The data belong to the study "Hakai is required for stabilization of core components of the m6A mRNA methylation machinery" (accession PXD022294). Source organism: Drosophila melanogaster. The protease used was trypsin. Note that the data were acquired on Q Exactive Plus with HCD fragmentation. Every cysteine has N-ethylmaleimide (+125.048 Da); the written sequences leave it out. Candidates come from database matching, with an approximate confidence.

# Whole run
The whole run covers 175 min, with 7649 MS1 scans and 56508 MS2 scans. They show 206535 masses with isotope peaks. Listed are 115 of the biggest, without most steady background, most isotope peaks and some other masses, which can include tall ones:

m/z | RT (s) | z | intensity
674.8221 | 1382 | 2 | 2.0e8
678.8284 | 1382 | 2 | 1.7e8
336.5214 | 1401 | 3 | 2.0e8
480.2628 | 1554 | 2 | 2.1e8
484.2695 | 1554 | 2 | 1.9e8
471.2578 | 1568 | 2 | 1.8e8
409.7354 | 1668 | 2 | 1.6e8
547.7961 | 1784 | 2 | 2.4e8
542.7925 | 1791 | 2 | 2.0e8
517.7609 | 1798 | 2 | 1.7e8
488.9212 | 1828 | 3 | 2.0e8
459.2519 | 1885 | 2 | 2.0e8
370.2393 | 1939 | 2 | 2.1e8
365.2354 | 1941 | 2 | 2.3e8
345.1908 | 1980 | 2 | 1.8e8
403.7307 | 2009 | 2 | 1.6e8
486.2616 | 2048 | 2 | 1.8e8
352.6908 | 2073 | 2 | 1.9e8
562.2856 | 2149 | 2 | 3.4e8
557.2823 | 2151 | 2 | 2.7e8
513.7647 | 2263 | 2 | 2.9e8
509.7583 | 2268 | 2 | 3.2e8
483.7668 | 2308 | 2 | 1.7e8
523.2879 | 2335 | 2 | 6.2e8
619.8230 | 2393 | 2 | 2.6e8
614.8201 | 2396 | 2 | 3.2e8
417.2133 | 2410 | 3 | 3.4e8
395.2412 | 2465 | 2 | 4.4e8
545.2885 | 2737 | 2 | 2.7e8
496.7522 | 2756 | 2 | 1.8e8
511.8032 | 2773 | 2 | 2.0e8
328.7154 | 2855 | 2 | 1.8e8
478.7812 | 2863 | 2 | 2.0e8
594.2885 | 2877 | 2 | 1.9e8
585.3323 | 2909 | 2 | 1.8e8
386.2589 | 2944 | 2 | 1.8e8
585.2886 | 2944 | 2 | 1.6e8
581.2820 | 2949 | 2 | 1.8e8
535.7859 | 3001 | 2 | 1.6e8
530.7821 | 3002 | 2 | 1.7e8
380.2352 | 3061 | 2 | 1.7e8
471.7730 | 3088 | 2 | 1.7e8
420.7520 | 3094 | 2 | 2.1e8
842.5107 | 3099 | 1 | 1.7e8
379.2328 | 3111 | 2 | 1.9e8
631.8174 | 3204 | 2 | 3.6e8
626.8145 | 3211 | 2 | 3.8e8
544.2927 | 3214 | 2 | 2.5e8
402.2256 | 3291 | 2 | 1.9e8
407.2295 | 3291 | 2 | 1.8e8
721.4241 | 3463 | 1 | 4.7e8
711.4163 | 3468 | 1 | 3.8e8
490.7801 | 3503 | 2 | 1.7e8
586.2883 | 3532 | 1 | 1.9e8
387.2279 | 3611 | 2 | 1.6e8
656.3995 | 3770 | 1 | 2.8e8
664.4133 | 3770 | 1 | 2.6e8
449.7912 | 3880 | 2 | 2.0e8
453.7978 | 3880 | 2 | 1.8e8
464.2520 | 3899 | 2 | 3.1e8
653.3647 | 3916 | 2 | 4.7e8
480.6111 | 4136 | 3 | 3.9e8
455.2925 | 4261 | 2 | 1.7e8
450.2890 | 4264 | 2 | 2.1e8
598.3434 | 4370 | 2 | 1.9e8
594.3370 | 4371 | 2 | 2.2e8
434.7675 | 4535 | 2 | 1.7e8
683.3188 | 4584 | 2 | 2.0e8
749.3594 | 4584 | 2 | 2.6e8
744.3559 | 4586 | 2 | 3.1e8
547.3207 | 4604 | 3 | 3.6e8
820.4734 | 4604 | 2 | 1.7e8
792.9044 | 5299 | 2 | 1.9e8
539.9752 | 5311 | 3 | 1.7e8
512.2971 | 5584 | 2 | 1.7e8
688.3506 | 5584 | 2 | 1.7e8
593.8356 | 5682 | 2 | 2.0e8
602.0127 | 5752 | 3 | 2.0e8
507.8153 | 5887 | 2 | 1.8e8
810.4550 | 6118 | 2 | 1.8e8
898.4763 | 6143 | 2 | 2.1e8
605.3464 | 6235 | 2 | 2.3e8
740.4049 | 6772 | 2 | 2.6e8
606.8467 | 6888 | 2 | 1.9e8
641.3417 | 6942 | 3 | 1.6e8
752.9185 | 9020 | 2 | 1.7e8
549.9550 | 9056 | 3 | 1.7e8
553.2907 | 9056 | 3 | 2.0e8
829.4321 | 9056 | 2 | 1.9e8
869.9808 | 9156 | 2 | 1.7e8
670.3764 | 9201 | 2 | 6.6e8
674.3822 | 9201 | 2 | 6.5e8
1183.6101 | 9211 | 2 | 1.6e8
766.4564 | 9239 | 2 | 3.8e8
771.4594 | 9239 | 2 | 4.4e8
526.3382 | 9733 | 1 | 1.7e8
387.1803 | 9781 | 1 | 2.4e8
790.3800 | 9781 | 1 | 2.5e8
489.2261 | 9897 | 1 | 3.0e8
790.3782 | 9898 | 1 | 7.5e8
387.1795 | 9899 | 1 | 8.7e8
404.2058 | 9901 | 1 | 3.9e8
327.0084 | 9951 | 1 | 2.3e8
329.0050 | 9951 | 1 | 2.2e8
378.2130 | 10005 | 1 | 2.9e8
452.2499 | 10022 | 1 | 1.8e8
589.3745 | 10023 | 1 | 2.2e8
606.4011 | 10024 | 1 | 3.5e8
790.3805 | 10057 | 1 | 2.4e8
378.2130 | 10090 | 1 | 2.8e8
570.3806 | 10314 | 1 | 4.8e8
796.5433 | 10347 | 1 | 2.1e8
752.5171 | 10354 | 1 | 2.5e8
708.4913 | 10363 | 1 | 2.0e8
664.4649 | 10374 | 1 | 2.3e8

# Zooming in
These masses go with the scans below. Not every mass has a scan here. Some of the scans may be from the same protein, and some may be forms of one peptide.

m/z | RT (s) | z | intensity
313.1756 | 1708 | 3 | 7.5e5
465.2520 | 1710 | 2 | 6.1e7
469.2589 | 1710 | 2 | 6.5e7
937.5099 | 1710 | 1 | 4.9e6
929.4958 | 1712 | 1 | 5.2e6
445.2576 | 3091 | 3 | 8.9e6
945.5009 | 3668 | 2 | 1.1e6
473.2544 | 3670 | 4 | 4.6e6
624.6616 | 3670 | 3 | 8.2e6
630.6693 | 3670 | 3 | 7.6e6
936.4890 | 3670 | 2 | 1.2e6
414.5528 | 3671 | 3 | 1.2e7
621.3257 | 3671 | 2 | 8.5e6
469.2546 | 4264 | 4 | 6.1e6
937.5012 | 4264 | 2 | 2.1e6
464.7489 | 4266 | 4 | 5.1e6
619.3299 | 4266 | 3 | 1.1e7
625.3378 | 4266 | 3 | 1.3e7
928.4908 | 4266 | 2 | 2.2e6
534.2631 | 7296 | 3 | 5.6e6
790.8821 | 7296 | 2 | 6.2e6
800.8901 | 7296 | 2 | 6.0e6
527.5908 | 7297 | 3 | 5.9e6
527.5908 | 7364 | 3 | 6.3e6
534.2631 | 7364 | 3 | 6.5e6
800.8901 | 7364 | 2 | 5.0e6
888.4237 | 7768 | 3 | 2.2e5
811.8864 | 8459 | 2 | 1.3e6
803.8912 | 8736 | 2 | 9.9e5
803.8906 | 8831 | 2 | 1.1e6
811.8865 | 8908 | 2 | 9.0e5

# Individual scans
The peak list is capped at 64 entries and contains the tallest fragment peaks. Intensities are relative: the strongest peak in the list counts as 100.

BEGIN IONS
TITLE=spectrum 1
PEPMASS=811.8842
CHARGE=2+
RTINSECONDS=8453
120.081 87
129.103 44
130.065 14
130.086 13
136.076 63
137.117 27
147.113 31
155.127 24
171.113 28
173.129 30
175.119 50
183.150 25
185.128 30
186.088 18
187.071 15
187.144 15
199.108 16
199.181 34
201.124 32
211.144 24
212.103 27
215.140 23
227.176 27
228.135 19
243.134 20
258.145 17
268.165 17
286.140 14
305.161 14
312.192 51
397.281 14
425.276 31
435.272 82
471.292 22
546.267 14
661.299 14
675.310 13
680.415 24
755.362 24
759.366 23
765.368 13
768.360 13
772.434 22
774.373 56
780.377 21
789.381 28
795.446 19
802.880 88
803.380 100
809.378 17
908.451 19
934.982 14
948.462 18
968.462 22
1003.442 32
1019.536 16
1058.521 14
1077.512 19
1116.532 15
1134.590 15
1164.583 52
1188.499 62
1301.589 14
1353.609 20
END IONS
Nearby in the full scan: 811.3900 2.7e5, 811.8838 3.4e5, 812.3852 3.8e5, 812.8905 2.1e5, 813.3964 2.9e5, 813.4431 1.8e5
Annotated peaks:
mz,ion
175.119,y1 +R
435.272,y3 +LF
948.462,y7
1077.512,y8 +E
1353.609,y10 +FE
755.362,y11^2 +R
546.267,b4
675.310,b5 +E
1188.499,b9
1301.589,b10 +L
305.161,y2-17
802.880,precursor-18^2
803.380,precursor-17^2
286.140,int GDL
120.081,imm F
Proposed sequence: [+42.0106]-ARFEELCGDLFR, medium, 75%

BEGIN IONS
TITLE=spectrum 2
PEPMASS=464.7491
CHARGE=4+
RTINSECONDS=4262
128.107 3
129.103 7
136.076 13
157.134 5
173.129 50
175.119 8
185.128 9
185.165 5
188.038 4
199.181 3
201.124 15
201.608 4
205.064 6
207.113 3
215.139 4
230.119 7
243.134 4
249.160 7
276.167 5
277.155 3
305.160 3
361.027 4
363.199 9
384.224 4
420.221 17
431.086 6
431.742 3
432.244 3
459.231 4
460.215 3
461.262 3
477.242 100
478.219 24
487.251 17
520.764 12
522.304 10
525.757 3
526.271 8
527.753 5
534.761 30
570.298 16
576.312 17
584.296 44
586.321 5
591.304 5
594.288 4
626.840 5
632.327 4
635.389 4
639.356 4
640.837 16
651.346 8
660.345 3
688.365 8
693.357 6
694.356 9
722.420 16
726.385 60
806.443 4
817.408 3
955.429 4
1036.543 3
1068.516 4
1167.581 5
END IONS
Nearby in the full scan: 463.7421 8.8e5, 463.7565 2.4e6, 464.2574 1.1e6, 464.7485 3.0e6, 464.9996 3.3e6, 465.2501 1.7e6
Annotated peaks:
mz,ion
175.119,y1 +R
276.167,y2 +T
363.199,y3 +S
420.221,y4 +G
477.242,y5 +G
576.312,y6 +V
955.429,b8
478.219,b8^2
1068.516,b9 +I
534.761,b9^2
1167.581,b10 +V
584.296,b10^2
640.837,b11^2 +L
201.608,y4-18^2
459.231,y5-18
460.215,y5-17
230.119,y5-18^2
525.757,b9-18^2
632.327,b11-17^2
Proposed sequence: MDKSQIHDIVLVGGSTR, high, 99%

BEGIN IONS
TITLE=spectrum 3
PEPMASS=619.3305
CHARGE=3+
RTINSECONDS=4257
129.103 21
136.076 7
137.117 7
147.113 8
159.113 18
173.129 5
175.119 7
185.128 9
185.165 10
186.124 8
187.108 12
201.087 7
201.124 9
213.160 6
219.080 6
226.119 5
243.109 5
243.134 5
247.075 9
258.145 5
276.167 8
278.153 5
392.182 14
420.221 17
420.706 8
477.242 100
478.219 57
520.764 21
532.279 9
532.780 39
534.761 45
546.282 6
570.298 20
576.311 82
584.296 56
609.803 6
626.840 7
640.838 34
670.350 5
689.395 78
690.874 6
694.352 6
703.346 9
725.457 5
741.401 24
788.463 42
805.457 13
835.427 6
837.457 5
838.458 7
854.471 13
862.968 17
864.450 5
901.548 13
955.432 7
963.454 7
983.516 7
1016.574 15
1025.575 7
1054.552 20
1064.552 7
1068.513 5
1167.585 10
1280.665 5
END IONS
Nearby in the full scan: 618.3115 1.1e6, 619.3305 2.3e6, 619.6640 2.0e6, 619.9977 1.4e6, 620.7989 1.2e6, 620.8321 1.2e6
The same neutral mass as scan 2, in a different charge state and at about the same time. Shared peaks include that scan's b10, b10^2, b11^2, y1, y2, y4, y5 and y6.
Annotated peaks:
mz,ion
175.119,y1 +R
276.167,y2 +T
420.221,y4 +GS
477.242,y5 +G
576.311,y6 +V
689.395,y7 +L
788.463,y8 +V
901.548,y9 +I
1016.574,y10 +D
741.401,y14^2
805.457,y15^2 +K
862.968,y16^2 +D
247.075,b2 +MD
703.346,b6
420.706,b7^2 +H
955.432,b8 +D
478.219,b8^2
1068.513,b9 +I
534.761,b9^2
1167.585,b10 +V
584.296,b10^2
1280.665,b11 +L
640.838,b11^2
219.080,a2
185.165,int IV-28
213.160,int IV
Proposed sequence: MDKSQIHDIVLVGGSTR, high, 99%

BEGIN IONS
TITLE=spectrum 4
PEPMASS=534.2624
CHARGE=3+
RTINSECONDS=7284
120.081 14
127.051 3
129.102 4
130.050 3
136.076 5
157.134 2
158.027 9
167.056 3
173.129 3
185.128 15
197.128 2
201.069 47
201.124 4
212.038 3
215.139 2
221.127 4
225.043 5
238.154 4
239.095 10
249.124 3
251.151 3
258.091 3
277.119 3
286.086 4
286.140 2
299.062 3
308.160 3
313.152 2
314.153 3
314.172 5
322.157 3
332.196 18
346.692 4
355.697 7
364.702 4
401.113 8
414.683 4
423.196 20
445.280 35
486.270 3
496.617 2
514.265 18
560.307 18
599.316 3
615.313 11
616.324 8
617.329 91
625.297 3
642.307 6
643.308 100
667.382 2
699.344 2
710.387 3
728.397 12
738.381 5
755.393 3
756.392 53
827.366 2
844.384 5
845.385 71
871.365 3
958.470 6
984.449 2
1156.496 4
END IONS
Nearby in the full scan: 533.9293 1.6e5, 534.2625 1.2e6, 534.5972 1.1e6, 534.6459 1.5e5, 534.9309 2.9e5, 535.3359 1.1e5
Annotated peaks:
mz,ion
185.128,y1 +R[+10.0083]
332.196,y2 +F
445.280,y3 +L
560.307,y4 +D
617.329,y5 +G
845.385,y6 +C
423.196,y6^2
958.470,y7 +L
238.154,b2 +AR[+10.0083]
514.265,b4 +FE
643.308,b5 +E
322.157,b5^2
756.392,b6 +L
984.449,b7 +C
1156.496,b9 +GD
599.316,y5-18
414.683,y6-17^2
221.127,b2-17
249.124,b4-17^2
625.297,b5-18
313.152,b5-18^2
738.381,b6-18
486.270,a4
615.313,a5
728.397,a6
258.091,int CG-28
277.119,int FE
286.086,int CG
286.140,int GDL
401.113,int CGD
120.081,imm F
Proposed sequence: AR[+10.0083]FEELCGDLFR[+10.0083], high, 99%

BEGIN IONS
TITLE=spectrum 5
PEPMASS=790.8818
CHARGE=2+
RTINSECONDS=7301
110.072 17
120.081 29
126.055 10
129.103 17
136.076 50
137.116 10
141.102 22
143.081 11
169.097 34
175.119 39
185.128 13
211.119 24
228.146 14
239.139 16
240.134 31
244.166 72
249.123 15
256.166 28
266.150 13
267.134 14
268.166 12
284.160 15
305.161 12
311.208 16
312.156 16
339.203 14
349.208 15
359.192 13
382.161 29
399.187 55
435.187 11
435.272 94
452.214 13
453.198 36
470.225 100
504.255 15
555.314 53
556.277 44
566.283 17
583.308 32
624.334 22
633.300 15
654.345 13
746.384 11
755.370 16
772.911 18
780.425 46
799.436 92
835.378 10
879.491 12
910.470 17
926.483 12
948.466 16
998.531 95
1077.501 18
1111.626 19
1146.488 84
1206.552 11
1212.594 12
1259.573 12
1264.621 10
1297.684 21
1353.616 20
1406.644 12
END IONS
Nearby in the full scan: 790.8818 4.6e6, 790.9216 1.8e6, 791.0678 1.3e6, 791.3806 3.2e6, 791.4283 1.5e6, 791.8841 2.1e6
Annotated peaks:
mz,ion
175.119,y1 +R
435.272,y3 +LF
835.378,y6 +CGD
948.466,y7 +L
1077.501,y8 +E
1206.552,y9 +E
1353.616,y10 +F
228.146,b2 +AR
504.255,b4 +FE
633.300,b5 +E
746.384,b6 +L
1146.488,b9 +CGD
1259.573,b10 +L
1406.644,b11 +F
305.161,y2-17
211.119,b2-17
120.081,imm F
Proposed sequence: ARFEELCGDLFR, high, 99%

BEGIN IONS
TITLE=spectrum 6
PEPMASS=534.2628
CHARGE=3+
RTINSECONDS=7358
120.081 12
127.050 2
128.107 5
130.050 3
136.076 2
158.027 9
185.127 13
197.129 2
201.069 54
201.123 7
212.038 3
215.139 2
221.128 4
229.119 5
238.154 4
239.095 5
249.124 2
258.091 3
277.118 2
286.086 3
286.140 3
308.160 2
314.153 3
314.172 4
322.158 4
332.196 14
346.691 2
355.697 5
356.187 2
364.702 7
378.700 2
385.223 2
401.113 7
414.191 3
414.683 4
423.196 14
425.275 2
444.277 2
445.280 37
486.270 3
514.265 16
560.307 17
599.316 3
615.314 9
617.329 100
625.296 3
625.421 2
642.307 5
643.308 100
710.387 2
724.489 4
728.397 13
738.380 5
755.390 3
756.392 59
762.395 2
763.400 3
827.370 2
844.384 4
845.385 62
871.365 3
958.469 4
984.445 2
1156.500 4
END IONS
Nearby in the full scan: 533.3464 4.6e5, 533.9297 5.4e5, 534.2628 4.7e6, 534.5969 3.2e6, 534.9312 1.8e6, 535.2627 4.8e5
The same precursor as scan 4. The peaks in common include scan 4's y1, y2, y3, y4, y5, y6, y6^2 and y7.
Annotated peaks:
mz,ion
185.127,y1 +R[+10.0083]
332.196,y2 +F
445.280,y3 +L
560.307,y4 +D
617.329,y5 +G
845.385,y6 +C
423.196,y6^2
958.469,y7 +L
238.154,b2 +AR[+10.0083]
385.223,b3 +F
514.265,b4 +E
643.308,b5 +E
322.158,b5^2
756.392,b6 +L
378.700,b6^2
984.445,b7 +C
1156.500,b9 +GD
599.316,y5-18
827.370,y6-18
414.191,y6-18^2
414.683,y6-17^2
221.128,b2-17
249.124,b4-17^2
625.296,b5-18
738.380,b6-18
486.270,a4
615.314,a5
728.397,a6
201.123,int DL-28
229.119,int DL
258.091,int CG-28
277.118,int FE
286.086,int CG
286.140,int GDL
401.113,int CGD
120.081,imm F
Proposed sequence: AR[+10.0083]FEELCGDLFR[+10.0083], high, 99%

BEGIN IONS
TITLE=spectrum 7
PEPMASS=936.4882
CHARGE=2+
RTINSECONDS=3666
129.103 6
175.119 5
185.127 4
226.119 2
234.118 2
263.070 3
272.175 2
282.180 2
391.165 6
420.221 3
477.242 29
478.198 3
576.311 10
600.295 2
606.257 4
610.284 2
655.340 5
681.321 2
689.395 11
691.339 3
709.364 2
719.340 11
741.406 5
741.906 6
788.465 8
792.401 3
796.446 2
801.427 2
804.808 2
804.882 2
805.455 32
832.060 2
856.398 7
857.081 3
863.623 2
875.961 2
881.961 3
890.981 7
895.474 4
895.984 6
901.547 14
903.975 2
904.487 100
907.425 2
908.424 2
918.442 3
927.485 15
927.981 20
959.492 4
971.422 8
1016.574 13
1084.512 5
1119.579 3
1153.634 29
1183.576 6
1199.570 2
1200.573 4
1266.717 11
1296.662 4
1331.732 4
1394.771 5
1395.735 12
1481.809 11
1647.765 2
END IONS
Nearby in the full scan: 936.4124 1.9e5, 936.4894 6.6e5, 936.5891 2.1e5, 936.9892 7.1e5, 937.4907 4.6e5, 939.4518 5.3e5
Against scan 3, this peptide measures about 15.99 Da heavier. Recurring here: that scan's y5, y6, y7, y8, y9, y10, y14^2 and y15^2. Moved by the same mass: that scan's b2 to 263.070, b6 to 719.340, b8 to 971.422, b9 to 1084.512, b10 to 1183.576.
Annotated peaks:
mz,ion
175.119,y1 +R
420.221,y4 +GST
477.242,y5 +G
576.311,y6 +V
689.395,y7 +L
788.465,y8 +V
901.547,y9 +I
1016.574,y10 +D
1153.634,y11 +H
1266.717,y12 +I
1394.771,y13 +Q
1481.809,y14 +S
741.406,y14^2
805.455,y15^2 +K
263.070,b2 +M[+15.9949]D
391.165,b3 +K
478.198,b4 +S
606.257,b5 +Q
719.340,b6 +I
856.398,b7 +H
971.422,b8 +D
1084.512,b9 +I
1183.576,b10 +V
1296.662,b11 +L
1395.735,b12 +V
796.446,y15-18^2
655.340,b6-64
792.401,b7-64
907.425,b8-64
1119.579,b10-64
1331.732,b12-64
904.487,precursor-64^2
927.485,precursor-18^2
927.981,precursor-17^2
741.906,y14^2+i
Proposed sequence: M[+15.9949]DKSQIHDIVLVGGSTR, high, 99%

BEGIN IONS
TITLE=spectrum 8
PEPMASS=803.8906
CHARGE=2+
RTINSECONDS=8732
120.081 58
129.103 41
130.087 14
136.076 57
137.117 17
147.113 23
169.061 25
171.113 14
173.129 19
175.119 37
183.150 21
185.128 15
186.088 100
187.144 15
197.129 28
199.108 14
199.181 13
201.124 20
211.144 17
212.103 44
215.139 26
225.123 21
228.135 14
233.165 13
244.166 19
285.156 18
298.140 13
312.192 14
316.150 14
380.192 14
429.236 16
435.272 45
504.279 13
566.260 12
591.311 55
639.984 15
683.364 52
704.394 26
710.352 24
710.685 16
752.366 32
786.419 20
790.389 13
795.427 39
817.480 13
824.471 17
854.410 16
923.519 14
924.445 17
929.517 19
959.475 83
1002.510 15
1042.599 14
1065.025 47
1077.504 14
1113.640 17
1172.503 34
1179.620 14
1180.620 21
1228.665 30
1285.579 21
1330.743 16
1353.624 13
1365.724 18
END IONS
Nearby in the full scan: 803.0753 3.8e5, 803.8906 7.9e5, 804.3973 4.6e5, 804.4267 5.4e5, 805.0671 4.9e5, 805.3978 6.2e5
Annotated peaks:
mz,ion
175.119,y1 +R
435.272,y3 +LF
1077.504,y8
1353.624,y10 +FE
1172.503,b9
1285.579,b10 +L
120.081,imm F
Proposed sequence: [+26.0157]-ARFEELCGDLFR, very low, 25%

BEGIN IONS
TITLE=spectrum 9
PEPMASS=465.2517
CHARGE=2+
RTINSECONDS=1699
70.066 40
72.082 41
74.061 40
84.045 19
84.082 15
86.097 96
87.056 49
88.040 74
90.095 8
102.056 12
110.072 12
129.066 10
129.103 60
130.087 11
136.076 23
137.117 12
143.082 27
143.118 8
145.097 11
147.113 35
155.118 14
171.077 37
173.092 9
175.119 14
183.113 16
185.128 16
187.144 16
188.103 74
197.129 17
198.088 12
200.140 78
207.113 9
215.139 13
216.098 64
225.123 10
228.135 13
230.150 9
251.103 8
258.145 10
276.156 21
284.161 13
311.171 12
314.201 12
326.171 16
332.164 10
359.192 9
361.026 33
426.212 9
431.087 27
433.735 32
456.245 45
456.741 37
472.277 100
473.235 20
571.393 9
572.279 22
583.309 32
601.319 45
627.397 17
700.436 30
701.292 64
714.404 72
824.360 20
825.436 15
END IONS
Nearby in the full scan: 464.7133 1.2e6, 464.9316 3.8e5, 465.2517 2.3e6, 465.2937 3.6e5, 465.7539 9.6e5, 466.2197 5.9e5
Annotated peaks:
mz,ion
147.113,y1 +K
276.156,y2 +E
472.277,y4 +PV
601.319,y5 +E
714.404,y6 +L
216.098,b2 +NT
129.103,y1-18
130.087,y1-17
258.145,y2-18
583.309,y5-18
198.088,b2-18
311.171,b3-18
87.056,a1
188.103,a2
456.245,precursor-18^2
456.741,precursor-17^2
187.144,int TL-28
197.129,int PV
215.139,int TL
326.171,int EPV
70.066,imm P
72.082,imm V
74.061,imm T
84.045,imm E-18
84.082,imm K-17
86.097,imm L/I
102.056,imm E
Proposed sequence: NTLEPVEK, high, 99%

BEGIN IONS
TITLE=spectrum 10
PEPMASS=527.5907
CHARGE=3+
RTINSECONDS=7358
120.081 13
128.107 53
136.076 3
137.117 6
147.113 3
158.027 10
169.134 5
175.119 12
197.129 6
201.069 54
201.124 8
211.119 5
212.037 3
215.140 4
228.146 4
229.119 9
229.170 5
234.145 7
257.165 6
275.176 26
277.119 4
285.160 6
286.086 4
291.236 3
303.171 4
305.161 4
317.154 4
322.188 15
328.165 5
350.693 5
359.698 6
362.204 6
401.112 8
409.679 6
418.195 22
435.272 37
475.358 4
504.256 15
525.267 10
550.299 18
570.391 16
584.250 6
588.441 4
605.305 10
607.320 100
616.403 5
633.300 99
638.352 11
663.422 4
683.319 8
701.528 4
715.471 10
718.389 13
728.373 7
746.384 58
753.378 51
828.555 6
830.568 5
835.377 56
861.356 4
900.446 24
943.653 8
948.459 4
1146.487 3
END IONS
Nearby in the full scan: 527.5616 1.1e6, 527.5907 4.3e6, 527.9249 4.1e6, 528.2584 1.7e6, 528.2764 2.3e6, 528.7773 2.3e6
Same neutral mass as scan 5, at another charge. The peaks in common include that scan's b4, b5, b6, b9, y1, y3, y6 and y7.
Annotated peaks:
mz,ion
175.119,y1 +R
322.188,y2 +F
435.272,y3 +L
550.299,y4 +D
607.320,y5 +G
835.377,y6 +C
418.195,y6^2
948.459,y7 +L
228.146,b2 +AR
504.256,b4 +FE
633.300,b5 +E
317.154,b5^2
746.384,b6 +L
1146.487,b9 +CGD
305.161,y2-17
409.679,y6-17^2
211.119,b2-17
728.373,b6-18
605.305,a5
718.389,a6
201.124,int DL-28
229.119,int DL
277.119,int FE
286.086,int CG
401.112,int CGD
120.081,imm F
Proposed sequence: ARFEELCGDLFR, high, 99%

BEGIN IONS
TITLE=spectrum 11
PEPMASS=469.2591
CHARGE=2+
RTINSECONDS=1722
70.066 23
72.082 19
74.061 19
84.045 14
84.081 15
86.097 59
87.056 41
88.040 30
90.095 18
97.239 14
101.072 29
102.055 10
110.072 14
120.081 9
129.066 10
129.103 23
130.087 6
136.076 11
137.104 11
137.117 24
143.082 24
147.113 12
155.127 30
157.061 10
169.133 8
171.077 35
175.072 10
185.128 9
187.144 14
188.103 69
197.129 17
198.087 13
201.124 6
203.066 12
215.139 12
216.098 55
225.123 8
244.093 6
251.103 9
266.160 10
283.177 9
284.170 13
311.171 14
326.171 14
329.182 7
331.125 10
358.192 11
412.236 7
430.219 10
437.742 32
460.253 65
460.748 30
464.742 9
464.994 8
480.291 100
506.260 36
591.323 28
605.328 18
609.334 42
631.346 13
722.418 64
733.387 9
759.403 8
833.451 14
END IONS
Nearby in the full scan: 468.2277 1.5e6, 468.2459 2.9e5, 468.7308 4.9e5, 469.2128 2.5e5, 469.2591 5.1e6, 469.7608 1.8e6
Compared with scan 9, the neutral mass is about 8.01 Da heavier. The peaks in common include scan 9's b2. Moved by the same mass: scan 9's y1 to 155.127, y2 to 284.170, y4 to 480.291, y5 to 609.334, y6 to 722.418.
Annotated peaks:
mz,ion
155.127,y1 +K[+8.0142]
284.170,y2 +E
480.291,y4 +PV
609.334,y5 +E
722.418,y6 +L
412.236,y7^2 +T
216.098,b2 +NT
329.182,b3 +L
137.117,y1-18
266.160,y2-18
591.323,y5-18
198.087,b2-18
311.171,b3-18
87.056,a1
188.103,a2
460.253,precursor-18^2
460.748,precursor-17^2
169.133,int PV-28
187.144,int TL-28
197.129,int PV
215.139,int TL
326.171,int EPV
70.066,imm P
72.082,imm V
74.061,imm T
84.045,imm E-18
86.097,imm L/I
102.055,imm E
Proposed sequence: NTLEPVEK[+8.0142], high, 99%

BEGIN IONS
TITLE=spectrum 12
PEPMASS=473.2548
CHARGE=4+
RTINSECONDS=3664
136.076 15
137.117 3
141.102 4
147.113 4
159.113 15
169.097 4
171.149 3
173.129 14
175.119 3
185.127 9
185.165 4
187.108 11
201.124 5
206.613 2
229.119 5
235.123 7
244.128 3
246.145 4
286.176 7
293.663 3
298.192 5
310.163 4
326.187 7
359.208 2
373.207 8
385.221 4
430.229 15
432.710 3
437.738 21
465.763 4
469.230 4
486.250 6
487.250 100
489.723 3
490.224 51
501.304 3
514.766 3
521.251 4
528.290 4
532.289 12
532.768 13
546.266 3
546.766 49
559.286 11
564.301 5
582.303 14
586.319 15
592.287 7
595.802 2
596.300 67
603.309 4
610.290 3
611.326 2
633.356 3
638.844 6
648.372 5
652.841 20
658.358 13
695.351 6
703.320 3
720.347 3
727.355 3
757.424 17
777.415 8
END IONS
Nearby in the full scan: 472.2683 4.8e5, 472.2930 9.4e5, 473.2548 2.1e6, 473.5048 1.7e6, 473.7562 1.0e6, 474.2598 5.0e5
Annotated peaks:
mz,ion
185.127,y1 +R[+10.0083]
286.176,y2 +T
373.207,y3 +S
187.108,y3^2
430.229,y4 +G
487.250,y5 +G
244.128,y5^2
586.319,y6 +V
293.663,y6^2
727.355,b6
432.710,b7^2 +H
490.224,b8^2 +D
546.766,b9^2 +I
596.300,b10^2 +V
652.841,b11^2 +L
206.613,y4-18^2
235.123,y5-18^2
201.124,int DI-28
229.119,int DI
Proposed sequence: M[+15.9949]DK[+8.0142]SQIHDIVLVGGSTR[+10.0083], high, 99%

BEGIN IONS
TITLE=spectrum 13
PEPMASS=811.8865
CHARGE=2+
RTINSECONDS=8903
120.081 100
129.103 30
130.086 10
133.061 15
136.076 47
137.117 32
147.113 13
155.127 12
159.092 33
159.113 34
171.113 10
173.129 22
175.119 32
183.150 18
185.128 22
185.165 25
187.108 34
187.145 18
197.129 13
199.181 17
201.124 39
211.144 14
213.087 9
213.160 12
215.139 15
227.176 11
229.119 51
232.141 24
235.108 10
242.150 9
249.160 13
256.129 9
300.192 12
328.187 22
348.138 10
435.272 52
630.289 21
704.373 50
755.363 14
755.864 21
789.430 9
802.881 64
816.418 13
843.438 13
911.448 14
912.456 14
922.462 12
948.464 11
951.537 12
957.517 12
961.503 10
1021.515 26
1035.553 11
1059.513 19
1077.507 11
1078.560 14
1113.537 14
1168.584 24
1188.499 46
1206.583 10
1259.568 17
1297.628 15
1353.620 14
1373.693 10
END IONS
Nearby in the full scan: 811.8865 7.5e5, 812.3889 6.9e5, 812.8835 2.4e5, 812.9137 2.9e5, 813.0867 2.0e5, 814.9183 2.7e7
Relative to scan 10, the neutral mass is about 42.01 Da heavier. The peaks in common include that scan's y1, y3 and y7. Moved by the same mass: that scan's b9 to 1188.499.
Annotated peaks:
mz,ion
175.119,y1 +R
435.272,y3 +LF
948.464,y7
1077.507,y8 +E
1353.620,y10 +FE
755.363,y11^2 +R
1188.499,b9
802.881,precursor-18^2
120.081,imm F
755.864,y11^2+i
Proposed sequence: [+42.0106]-ARFEELCGDLFR, medium, 70%

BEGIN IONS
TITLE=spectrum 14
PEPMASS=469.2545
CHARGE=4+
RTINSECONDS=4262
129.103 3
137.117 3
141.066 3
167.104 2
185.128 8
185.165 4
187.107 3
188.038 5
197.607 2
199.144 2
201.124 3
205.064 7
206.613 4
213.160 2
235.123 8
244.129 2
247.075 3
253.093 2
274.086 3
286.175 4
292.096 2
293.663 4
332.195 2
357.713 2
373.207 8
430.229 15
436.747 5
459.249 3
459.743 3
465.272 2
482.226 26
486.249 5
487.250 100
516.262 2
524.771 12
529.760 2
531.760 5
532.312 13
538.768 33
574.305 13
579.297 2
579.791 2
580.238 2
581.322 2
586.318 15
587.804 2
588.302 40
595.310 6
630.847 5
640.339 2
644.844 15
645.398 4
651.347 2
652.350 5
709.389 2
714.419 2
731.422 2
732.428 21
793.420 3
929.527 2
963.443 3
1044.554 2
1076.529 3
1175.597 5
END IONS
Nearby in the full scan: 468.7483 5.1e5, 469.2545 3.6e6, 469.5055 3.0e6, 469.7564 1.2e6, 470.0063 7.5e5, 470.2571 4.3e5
Against scan 12, this peptide measures about 16.00 Da lighter. Recurring here: that scan's y2, y3, y3^2, y4, y5, y5^2, y6 and y6^2. Moved by the same mass, divided by the ion's charge: scan 12's b8^2 to 482.226, b9^2 to 538.768, b10^2 to 588.302, b11^2 to 644.844.
Annotated peaks:
mz,ion
185.128,y1 +R[+10.0083]
286.175,y2 +T
373.207,y3 +S
187.107,y3^2
430.229,y4 +G
487.250,y5 +G
244.129,y5^2
586.318,y6 +V
293.663,y6^2
247.075,b2 +MD
963.443,b8
482.226,b8^2
1076.529,b9 +I
538.768,b9^2
1175.597,b10 +V
588.302,b10^2
644.844,b11^2 +L
206.613,y4-18^2
235.123,y5-18^2
529.760,b9-18^2
579.297,b10-18^2
579.791,b10-17^2
185.165,int IV-28
213.160,int IV
253.093,int HD
Proposed sequence: MDK[+8.0142]SQIHDIVLVGGSTR[+10.0083], high, 99%

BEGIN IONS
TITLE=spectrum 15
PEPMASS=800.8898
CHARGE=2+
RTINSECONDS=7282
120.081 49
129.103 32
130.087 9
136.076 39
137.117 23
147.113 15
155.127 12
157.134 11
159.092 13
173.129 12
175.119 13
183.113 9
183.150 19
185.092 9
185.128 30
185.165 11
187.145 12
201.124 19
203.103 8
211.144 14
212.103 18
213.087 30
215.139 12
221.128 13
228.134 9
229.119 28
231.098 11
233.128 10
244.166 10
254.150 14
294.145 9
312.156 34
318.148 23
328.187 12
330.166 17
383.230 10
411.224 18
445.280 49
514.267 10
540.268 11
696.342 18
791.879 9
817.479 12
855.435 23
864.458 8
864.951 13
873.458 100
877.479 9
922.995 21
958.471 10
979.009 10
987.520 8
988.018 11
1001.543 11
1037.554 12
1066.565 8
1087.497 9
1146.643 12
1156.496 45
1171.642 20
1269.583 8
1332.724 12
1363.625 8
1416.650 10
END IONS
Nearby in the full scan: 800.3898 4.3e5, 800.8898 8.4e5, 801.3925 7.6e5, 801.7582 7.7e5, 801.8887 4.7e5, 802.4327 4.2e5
The same neutral mass as scan 4, at another charge and at about the same time. Recurring here: that scan's b4, b9, y1, y3 and y7.
Annotated peaks:
mz,ion
185.128,y1 +R[+10.0083]
445.280,y3 +LF
958.471,y7
1363.625,y10 +FEE
514.267,b4
1156.496,b9
1269.583,b10 +L
1416.650,b11 +F
221.128,b2-17
791.879,precursor-18^2
120.081,imm F
Proposed sequence: AR[+10.0083]FEELCGDLFR[+10.0083], high, 99%

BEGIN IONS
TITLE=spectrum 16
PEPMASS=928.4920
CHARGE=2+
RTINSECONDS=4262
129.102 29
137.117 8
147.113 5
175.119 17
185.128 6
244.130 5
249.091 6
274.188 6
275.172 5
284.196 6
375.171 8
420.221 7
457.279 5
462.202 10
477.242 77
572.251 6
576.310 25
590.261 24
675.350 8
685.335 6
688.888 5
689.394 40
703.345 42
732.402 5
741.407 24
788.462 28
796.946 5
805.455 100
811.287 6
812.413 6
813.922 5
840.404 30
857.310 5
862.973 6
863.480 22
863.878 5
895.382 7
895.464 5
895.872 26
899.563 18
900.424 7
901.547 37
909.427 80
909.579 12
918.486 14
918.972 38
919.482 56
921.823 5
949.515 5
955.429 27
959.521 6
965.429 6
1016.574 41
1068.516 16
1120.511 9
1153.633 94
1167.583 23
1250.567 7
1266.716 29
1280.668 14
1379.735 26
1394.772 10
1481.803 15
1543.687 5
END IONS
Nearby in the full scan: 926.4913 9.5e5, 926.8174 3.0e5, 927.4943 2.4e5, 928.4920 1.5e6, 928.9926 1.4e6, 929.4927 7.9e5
The same neutral mass as scan 3, at another charge and at about the same time. Shared peaks include scan 3's y6, y7, y8, y9, y10, y14^2, y15^2 and y16^2.
Annotated peaks:
mz,ion
175.119,y1 +R
420.221,y4 +GST
477.242,y5 +G
576.310,y6 +V
689.394,y7 +L
788.462,y8 +V
901.547,y9 +I
1016.574,y10 +D
1153.633,y11 +H
1266.716,y12 +I
1394.772,y13 +Q
1481.803,y14 +S
741.407,y14^2
805.455,y15^2 +K
862.973,y16^2 +D
375.171,b3 +MDK
462.202,b4 +S
590.261,b5 +Q
703.345,b6 +I
840.404,b7 +H
955.429,b8 +D
1068.516,b9 +I
1167.583,b10 +V
1280.668,b11 +L
1379.735,b12 +V
688.888,y13-18^2
732.402,y14-18^2
796.946,y15-17^2
572.251,b5-18
685.335,b6-18
675.350,a6
812.413,a7
919.482,precursor-18^2
244.130,int DK
457.279,int KSQI
Proposed sequence: MDKSQIHDIVLVGGSTR, high, 99%

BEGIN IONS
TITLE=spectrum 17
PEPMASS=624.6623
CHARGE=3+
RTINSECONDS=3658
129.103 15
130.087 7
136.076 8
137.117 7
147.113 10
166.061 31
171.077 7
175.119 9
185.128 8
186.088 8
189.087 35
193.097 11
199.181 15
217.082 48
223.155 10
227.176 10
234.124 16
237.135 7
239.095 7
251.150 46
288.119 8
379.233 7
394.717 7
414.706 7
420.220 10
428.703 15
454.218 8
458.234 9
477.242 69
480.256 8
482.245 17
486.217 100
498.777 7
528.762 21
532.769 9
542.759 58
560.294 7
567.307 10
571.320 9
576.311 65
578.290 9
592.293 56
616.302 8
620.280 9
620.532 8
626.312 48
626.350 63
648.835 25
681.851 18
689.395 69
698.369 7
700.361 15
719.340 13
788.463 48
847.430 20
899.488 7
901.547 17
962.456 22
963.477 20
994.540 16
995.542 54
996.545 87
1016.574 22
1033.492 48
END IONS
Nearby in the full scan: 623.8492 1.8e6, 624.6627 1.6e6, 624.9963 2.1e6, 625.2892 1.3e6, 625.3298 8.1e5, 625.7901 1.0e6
Same neutral mass as scan 7, at another charge and at about the same time. Shared peaks include scan 7's y1, y4, y5, y6, y7, y8, y9 and y10.
Annotated peaks:
mz,ion
175.119,y1 +R
420.220,y4 +GST
477.242,y5 +G
576.311,y6 +V
689.395,y7 +L
788.463,y8 +V
901.547,y9 +I
1016.574,y10 +D
719.340,b6
428.703,b7^2 +H
486.217,b8^2 +D
542.759,b9^2 +I
592.293,b10^2 +V
648.835,b11^2 +L
698.369,b12^2 +V
Proposed sequence: M[+15.9949]DKSQIHDIVLVGGSTR, high, 99%

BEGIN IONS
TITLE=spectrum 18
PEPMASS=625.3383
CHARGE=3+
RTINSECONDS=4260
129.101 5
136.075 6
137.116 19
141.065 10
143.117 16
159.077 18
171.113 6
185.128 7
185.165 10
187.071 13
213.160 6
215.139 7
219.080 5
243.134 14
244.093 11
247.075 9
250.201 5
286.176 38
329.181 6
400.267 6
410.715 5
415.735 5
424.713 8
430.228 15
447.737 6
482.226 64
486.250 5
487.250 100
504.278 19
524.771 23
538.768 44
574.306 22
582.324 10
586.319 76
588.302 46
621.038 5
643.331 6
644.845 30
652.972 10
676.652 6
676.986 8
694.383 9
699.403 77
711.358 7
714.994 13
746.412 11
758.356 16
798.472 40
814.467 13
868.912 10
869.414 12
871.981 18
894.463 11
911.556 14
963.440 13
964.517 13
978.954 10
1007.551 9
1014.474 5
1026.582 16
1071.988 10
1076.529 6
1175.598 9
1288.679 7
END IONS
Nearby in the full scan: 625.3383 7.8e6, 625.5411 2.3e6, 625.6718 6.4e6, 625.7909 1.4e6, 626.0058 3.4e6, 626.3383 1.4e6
Same neutral mass as scan 14, in a different charge state and at about the same time. The peaks in common include scan 14's b10, b10^2, b11^2, y1, y2, y4, y5 and y6.
Annotated peaks:
mz,ion
185.128,y1 +R[+10.0083]
286.176,y2 +T
430.228,y4 +GS
487.250,y5 +G
586.319,y6 +V
699.403,y7 +L
798.472,y8 +V
911.556,y9 +I
1026.582,y10 +D
582.324,y11^2 +H
746.412,y14^2 +SQI
814.467,y15^2 +K[+8.0142]
871.981,y16^2 +D
247.075,b2 +MD
711.358,b6
424.713,b7^2 +H
963.440,b8 +D
482.226,b8^2
1076.529,b9 +I
538.768,b9^2
1175.598,b10 +V
588.302,b10^2
1288.679,b11 +L
644.845,b11^2
694.383,b12^2 +V
219.080,a2
185.165,int IV-28
213.160,int IV
329.181,int SQI
Proposed sequence: MDK[+8.0142]SQIHDIVLVGGSTR[+10.0083], high, 99%

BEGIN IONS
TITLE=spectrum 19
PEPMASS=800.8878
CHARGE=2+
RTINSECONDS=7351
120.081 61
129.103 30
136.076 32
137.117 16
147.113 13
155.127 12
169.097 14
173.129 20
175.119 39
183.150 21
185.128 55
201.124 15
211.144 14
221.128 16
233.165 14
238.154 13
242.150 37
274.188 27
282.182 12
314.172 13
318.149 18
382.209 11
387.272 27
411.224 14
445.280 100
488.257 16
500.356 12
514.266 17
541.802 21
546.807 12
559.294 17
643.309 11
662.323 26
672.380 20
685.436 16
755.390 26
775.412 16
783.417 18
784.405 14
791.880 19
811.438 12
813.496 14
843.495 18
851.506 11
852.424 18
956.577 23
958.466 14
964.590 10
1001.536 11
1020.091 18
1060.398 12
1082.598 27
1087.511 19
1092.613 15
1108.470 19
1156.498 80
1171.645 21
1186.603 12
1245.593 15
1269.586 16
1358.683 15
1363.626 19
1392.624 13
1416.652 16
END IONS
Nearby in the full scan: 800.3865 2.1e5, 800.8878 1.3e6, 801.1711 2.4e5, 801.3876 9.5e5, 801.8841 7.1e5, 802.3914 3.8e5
Same precursor as scan 15. The peaks in common include scan 15's b4, b9, b10, b11, y1, y3, y7 and y10.
Annotated peaks:
mz,ion
185.128,y1 +R[+10.0083]
445.280,y3 +LF
958.466,y7
1087.511,y8 +E
1363.626,y10 +FE
238.154,b2 +AR[+10.0083]
514.266,b4 +FE
643.309,b5 +E
1156.498,b9
1269.586,b10 +L
1416.652,b11 +F
221.128,b2-17
791.880,precursor-18^2
120.081,imm F
Proposed sequence: AR[+10.0083]FEELCGDLFR[+10.0083], high, 99%

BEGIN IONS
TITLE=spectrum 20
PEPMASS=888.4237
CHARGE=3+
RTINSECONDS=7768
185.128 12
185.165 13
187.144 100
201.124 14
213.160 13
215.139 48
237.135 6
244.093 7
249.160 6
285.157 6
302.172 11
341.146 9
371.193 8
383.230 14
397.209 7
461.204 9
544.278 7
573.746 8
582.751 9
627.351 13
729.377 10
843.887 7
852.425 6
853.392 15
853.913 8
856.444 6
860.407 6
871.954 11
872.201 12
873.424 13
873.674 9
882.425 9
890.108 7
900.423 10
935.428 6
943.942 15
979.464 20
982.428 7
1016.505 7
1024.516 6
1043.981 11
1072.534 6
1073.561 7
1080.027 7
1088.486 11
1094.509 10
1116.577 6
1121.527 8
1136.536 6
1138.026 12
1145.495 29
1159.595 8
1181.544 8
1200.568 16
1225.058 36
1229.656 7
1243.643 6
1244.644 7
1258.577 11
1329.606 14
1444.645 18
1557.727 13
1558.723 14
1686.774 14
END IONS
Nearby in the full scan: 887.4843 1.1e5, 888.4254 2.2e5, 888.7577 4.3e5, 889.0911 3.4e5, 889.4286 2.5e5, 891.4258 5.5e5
Annotated peaks:
mz,ion
397.209,y3 +YSK
544.278,y4 +F
853.392,y7 +GHD
982.428,y8 +E
1145.495,y9 +Y
1258.577,y10 +L
1329.606,y11 +A
1444.645,y12 +D
1557.727,y13 +I
1686.774,y14 +E
843.887,y14^2
900.423,y15^2 +L
943.942,y16^2 +S
979.464,y17^2 +A
1043.981,y18^2 +E
1094.509,y19^2 +T
1138.026,y20^2 +S
1181.544,y21^2 +S
1225.058,y22^2 +S
215.139,b2 +TL
302.172,b3 +S
935.428,y16-17^2
371.193,b4-18
187.144,a2
185.128,int AL
201.124,int LS
1558.723,y13+i
Proposed sequence: TLSSSTEASLEIDALYEGHDFYSK, high, 99%

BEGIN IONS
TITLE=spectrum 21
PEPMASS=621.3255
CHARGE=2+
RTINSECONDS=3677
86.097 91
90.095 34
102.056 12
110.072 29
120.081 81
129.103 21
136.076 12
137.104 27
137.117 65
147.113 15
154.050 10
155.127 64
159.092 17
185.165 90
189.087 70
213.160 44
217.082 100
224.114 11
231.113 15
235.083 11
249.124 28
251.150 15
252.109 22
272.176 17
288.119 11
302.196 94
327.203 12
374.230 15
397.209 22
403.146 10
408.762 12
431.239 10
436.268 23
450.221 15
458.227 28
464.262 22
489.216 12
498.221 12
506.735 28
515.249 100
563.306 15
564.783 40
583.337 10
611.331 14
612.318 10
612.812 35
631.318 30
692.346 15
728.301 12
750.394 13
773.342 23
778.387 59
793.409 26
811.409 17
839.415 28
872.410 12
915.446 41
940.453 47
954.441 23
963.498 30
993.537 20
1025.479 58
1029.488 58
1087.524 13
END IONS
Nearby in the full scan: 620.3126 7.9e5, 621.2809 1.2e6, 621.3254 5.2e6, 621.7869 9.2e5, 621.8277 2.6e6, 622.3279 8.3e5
Annotated peaks:
mz,ion
155.127,y1 +K[+8.0142]
302.196,y2 +F
431.239,y3 +E
631.318,y5 +AE
778.387,y6 +F
915.446,y7 +H
458.227,y7^2
1029.488,y8 +N
515.249,y8^2
564.783,y9^2 +V
213.160,b2 +LV
327.203,b3 +N
464.262,b4 +H
611.331,b5 +F
811.409,b7 +AE
940.453,b8 +E
1087.524,b9 +F
137.117,y1-18
506.735,y8-17^2
185.165,a2
436.268,a4
583.337,a5
612.318,precursor-18^2
612.812,precursor-17^2
224.114,int NH-28
252.109,int NH
86.097,imm L/I
102.056,imm E
110.072,imm H
120.081,imm F
Proposed sequence: LVNHFAEEFK[+8.0142], high, 99%

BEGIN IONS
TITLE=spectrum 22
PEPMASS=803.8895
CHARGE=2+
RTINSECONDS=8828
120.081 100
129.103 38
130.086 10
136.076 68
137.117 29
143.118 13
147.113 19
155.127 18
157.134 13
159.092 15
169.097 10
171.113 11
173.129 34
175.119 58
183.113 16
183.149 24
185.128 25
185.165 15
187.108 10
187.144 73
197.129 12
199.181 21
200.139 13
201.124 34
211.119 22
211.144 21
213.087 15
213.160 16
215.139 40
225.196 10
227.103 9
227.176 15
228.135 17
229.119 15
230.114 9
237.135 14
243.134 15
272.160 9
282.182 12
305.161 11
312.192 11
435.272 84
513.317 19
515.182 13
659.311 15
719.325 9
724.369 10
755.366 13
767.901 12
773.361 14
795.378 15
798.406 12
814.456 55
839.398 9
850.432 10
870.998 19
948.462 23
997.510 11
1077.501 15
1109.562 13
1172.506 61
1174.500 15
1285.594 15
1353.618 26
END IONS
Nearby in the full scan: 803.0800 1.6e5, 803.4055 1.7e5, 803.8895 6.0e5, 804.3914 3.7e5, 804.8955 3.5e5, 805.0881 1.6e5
Relative to scan 10, this peptide measures about 26.01 Da heavier. Shared peaks include that scan's y1, y3 and y7. Shifted by that mass: scan 10's b5 to 659.311, b9 to 1172.506.
Annotated peaks:
mz,ion
175.119,y1 +R
435.272,y3 +LF
948.462,y7
1077.501,y8 +E
1353.618,y10 +FE
755.366,y11^2 +R
659.311,b5
1172.506,b9
1285.594,b10 +L
305.161,y2-17
237.135,b2-17
795.378,precursor-17^2
120.081,imm F
Proposed sequence: [+26.0157]-ARFEELCGDLFR, medium, 70%

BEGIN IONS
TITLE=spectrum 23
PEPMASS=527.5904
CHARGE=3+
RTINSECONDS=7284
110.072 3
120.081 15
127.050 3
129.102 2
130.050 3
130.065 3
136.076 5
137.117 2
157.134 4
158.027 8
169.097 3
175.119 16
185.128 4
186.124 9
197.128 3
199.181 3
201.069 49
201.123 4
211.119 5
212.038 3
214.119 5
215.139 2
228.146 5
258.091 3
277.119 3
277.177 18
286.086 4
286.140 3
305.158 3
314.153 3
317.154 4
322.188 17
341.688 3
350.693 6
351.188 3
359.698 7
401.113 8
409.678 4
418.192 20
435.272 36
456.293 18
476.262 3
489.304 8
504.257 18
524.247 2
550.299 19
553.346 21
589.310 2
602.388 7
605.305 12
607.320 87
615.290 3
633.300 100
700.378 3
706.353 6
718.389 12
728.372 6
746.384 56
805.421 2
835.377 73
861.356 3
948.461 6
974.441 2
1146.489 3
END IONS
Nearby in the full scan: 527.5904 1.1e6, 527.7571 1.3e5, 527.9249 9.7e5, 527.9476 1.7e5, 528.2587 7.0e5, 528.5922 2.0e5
Same neutral mass as scan 5, in a different charge state and at about the same time. The peaks in common include scan 5's b4, b5, b6, b9, y1, y3, y6 and y7.
Annotated peaks:
mz,ion
175.119,y1 +R
322.188,y2 +F
435.272,y3 +L
550.299,y4 +D
607.320,y5 +G
835.377,y6 +C
418.192,y6^2
948.461,y7 +L
228.146,b2 +AR
504.257,b4 +FE
633.300,b5 +E
317.154,b5^2
746.384,b6 +L
974.441,b7 +C
1146.489,b9 +GD
305.158,y2-17
589.310,y5-18
409.678,y6-17^2
211.119,b2-17
615.290,b5-18
728.372,b6-18
476.262,a4
605.305,a5
718.389,a6
258.091,int CG-28
277.119,int FE
286.086,int CG
286.140,int GDL
401.113,int CGD
120.081,imm F
Proposed sequence: ARFEELCGDLFR, high, 99%

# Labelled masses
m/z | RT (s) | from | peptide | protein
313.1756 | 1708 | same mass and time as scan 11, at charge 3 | NTLEPVEK[+8.0142] | Hsp68
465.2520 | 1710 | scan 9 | NTLEPVEK | Hsp68
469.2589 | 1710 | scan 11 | NTLEPVEK[+8.0142] | Hsp68
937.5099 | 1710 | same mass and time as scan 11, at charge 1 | NTLEPVEK[+8.0142] | Hsp68
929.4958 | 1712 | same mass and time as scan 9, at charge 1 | NTLEPVEK | Hsp68
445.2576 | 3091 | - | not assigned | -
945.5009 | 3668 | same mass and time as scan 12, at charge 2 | M[+15.9949]DK[+8.0142]SQIHDIVLVGGSTR[+10.0083] | Hsp68
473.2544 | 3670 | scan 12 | M[+15.9949]DK[+8.0142]SQIHDIVLVGGSTR[+10.0083] | Hsp68
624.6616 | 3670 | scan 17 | M[+15.9949]DKSQIHDIVLVGGSTR | Hsp68
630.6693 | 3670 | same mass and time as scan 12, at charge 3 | M[+15.9949]DK[+8.0142]SQIHDIVLVGGSTR[+10.0083] | Hsp68
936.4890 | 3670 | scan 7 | M[+15.9949]DKSQIHDIVLVGGSTR | Hsp68
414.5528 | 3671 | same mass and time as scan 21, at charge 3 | LVNHFAEEFK[+8.0142] | Hsp68 (or a close relative)
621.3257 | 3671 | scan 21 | LVNHFAEEFK[+8.0142] | Hsp68 (or a close relative)
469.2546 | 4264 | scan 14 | MDK[+8.0142]SQIHDIVLVGGSTR[+10.0083] | Hsp68
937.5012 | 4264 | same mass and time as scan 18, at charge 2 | MDK[+8.0142]SQIHDIVLVGGSTR[+10.0083] | Hsp68
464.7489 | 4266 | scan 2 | MDKSQIHDIVLVGGSTR | Hsp68
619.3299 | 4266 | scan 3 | MDKSQIHDIVLVGGSTR | Hsp68
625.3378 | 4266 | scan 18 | MDK[+8.0142]SQIHDIVLVGGSTR[+10.0083] | Hsp68
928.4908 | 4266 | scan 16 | MDKSQIHDIVLVGGSTR | Hsp68
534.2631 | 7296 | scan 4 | AR[+10.0083]FEELCGDLFR[+10.0083] | Hsp68
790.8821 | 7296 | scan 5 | ARFEELCGDLFR | Hsp68
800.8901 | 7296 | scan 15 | AR[+10.0083]FEELCGDLFR[+10.0083] | Hsp68
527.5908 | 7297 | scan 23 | ARFEELCGDLFR | Hsp68
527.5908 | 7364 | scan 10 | ARFEELCGDLFR | Hsp68
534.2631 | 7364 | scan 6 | AR[+10.0083]FEELCGDLFR[+10.0083] | Hsp68
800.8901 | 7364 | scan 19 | AR[+10.0083]FEELCGDLFR[+10.0083] | Hsp68
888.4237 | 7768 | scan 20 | TLSSSTEASLEIDALYEGHDFYSK | Hsp68
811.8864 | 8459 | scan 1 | [+42.0106]-ARFEELCGDLFR (uncertain) | Hsp68, if the peptide is right
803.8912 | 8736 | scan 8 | [+26.0157]-ARFEELCGDLFR (only a guess) | Hsp68, if the peptide is right
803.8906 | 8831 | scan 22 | [+26.0157]-ARFEELCGDLFR (uncertain) | Hsp68, if the peptide is right
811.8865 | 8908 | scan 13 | [+42.0106]-ARFEELCGDLFR (uncertain) | Hsp68, if the peptide is right

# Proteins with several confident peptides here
- Scans 2, 3, 4, 5, 6, 7, 9, 10, 11, 12, 14, 15, 16, 17, 18, 19, 20, 21 and 23: 5 peptides of Heat shock protein 68 (Hsp68, O97125). These scans cover residues 235-244, 271-294, 298-317 and 324-340 of its 635 residues. 1 of the peptides could also come from a close relative. Scans 1, 8, 13 and 22 may belong here too.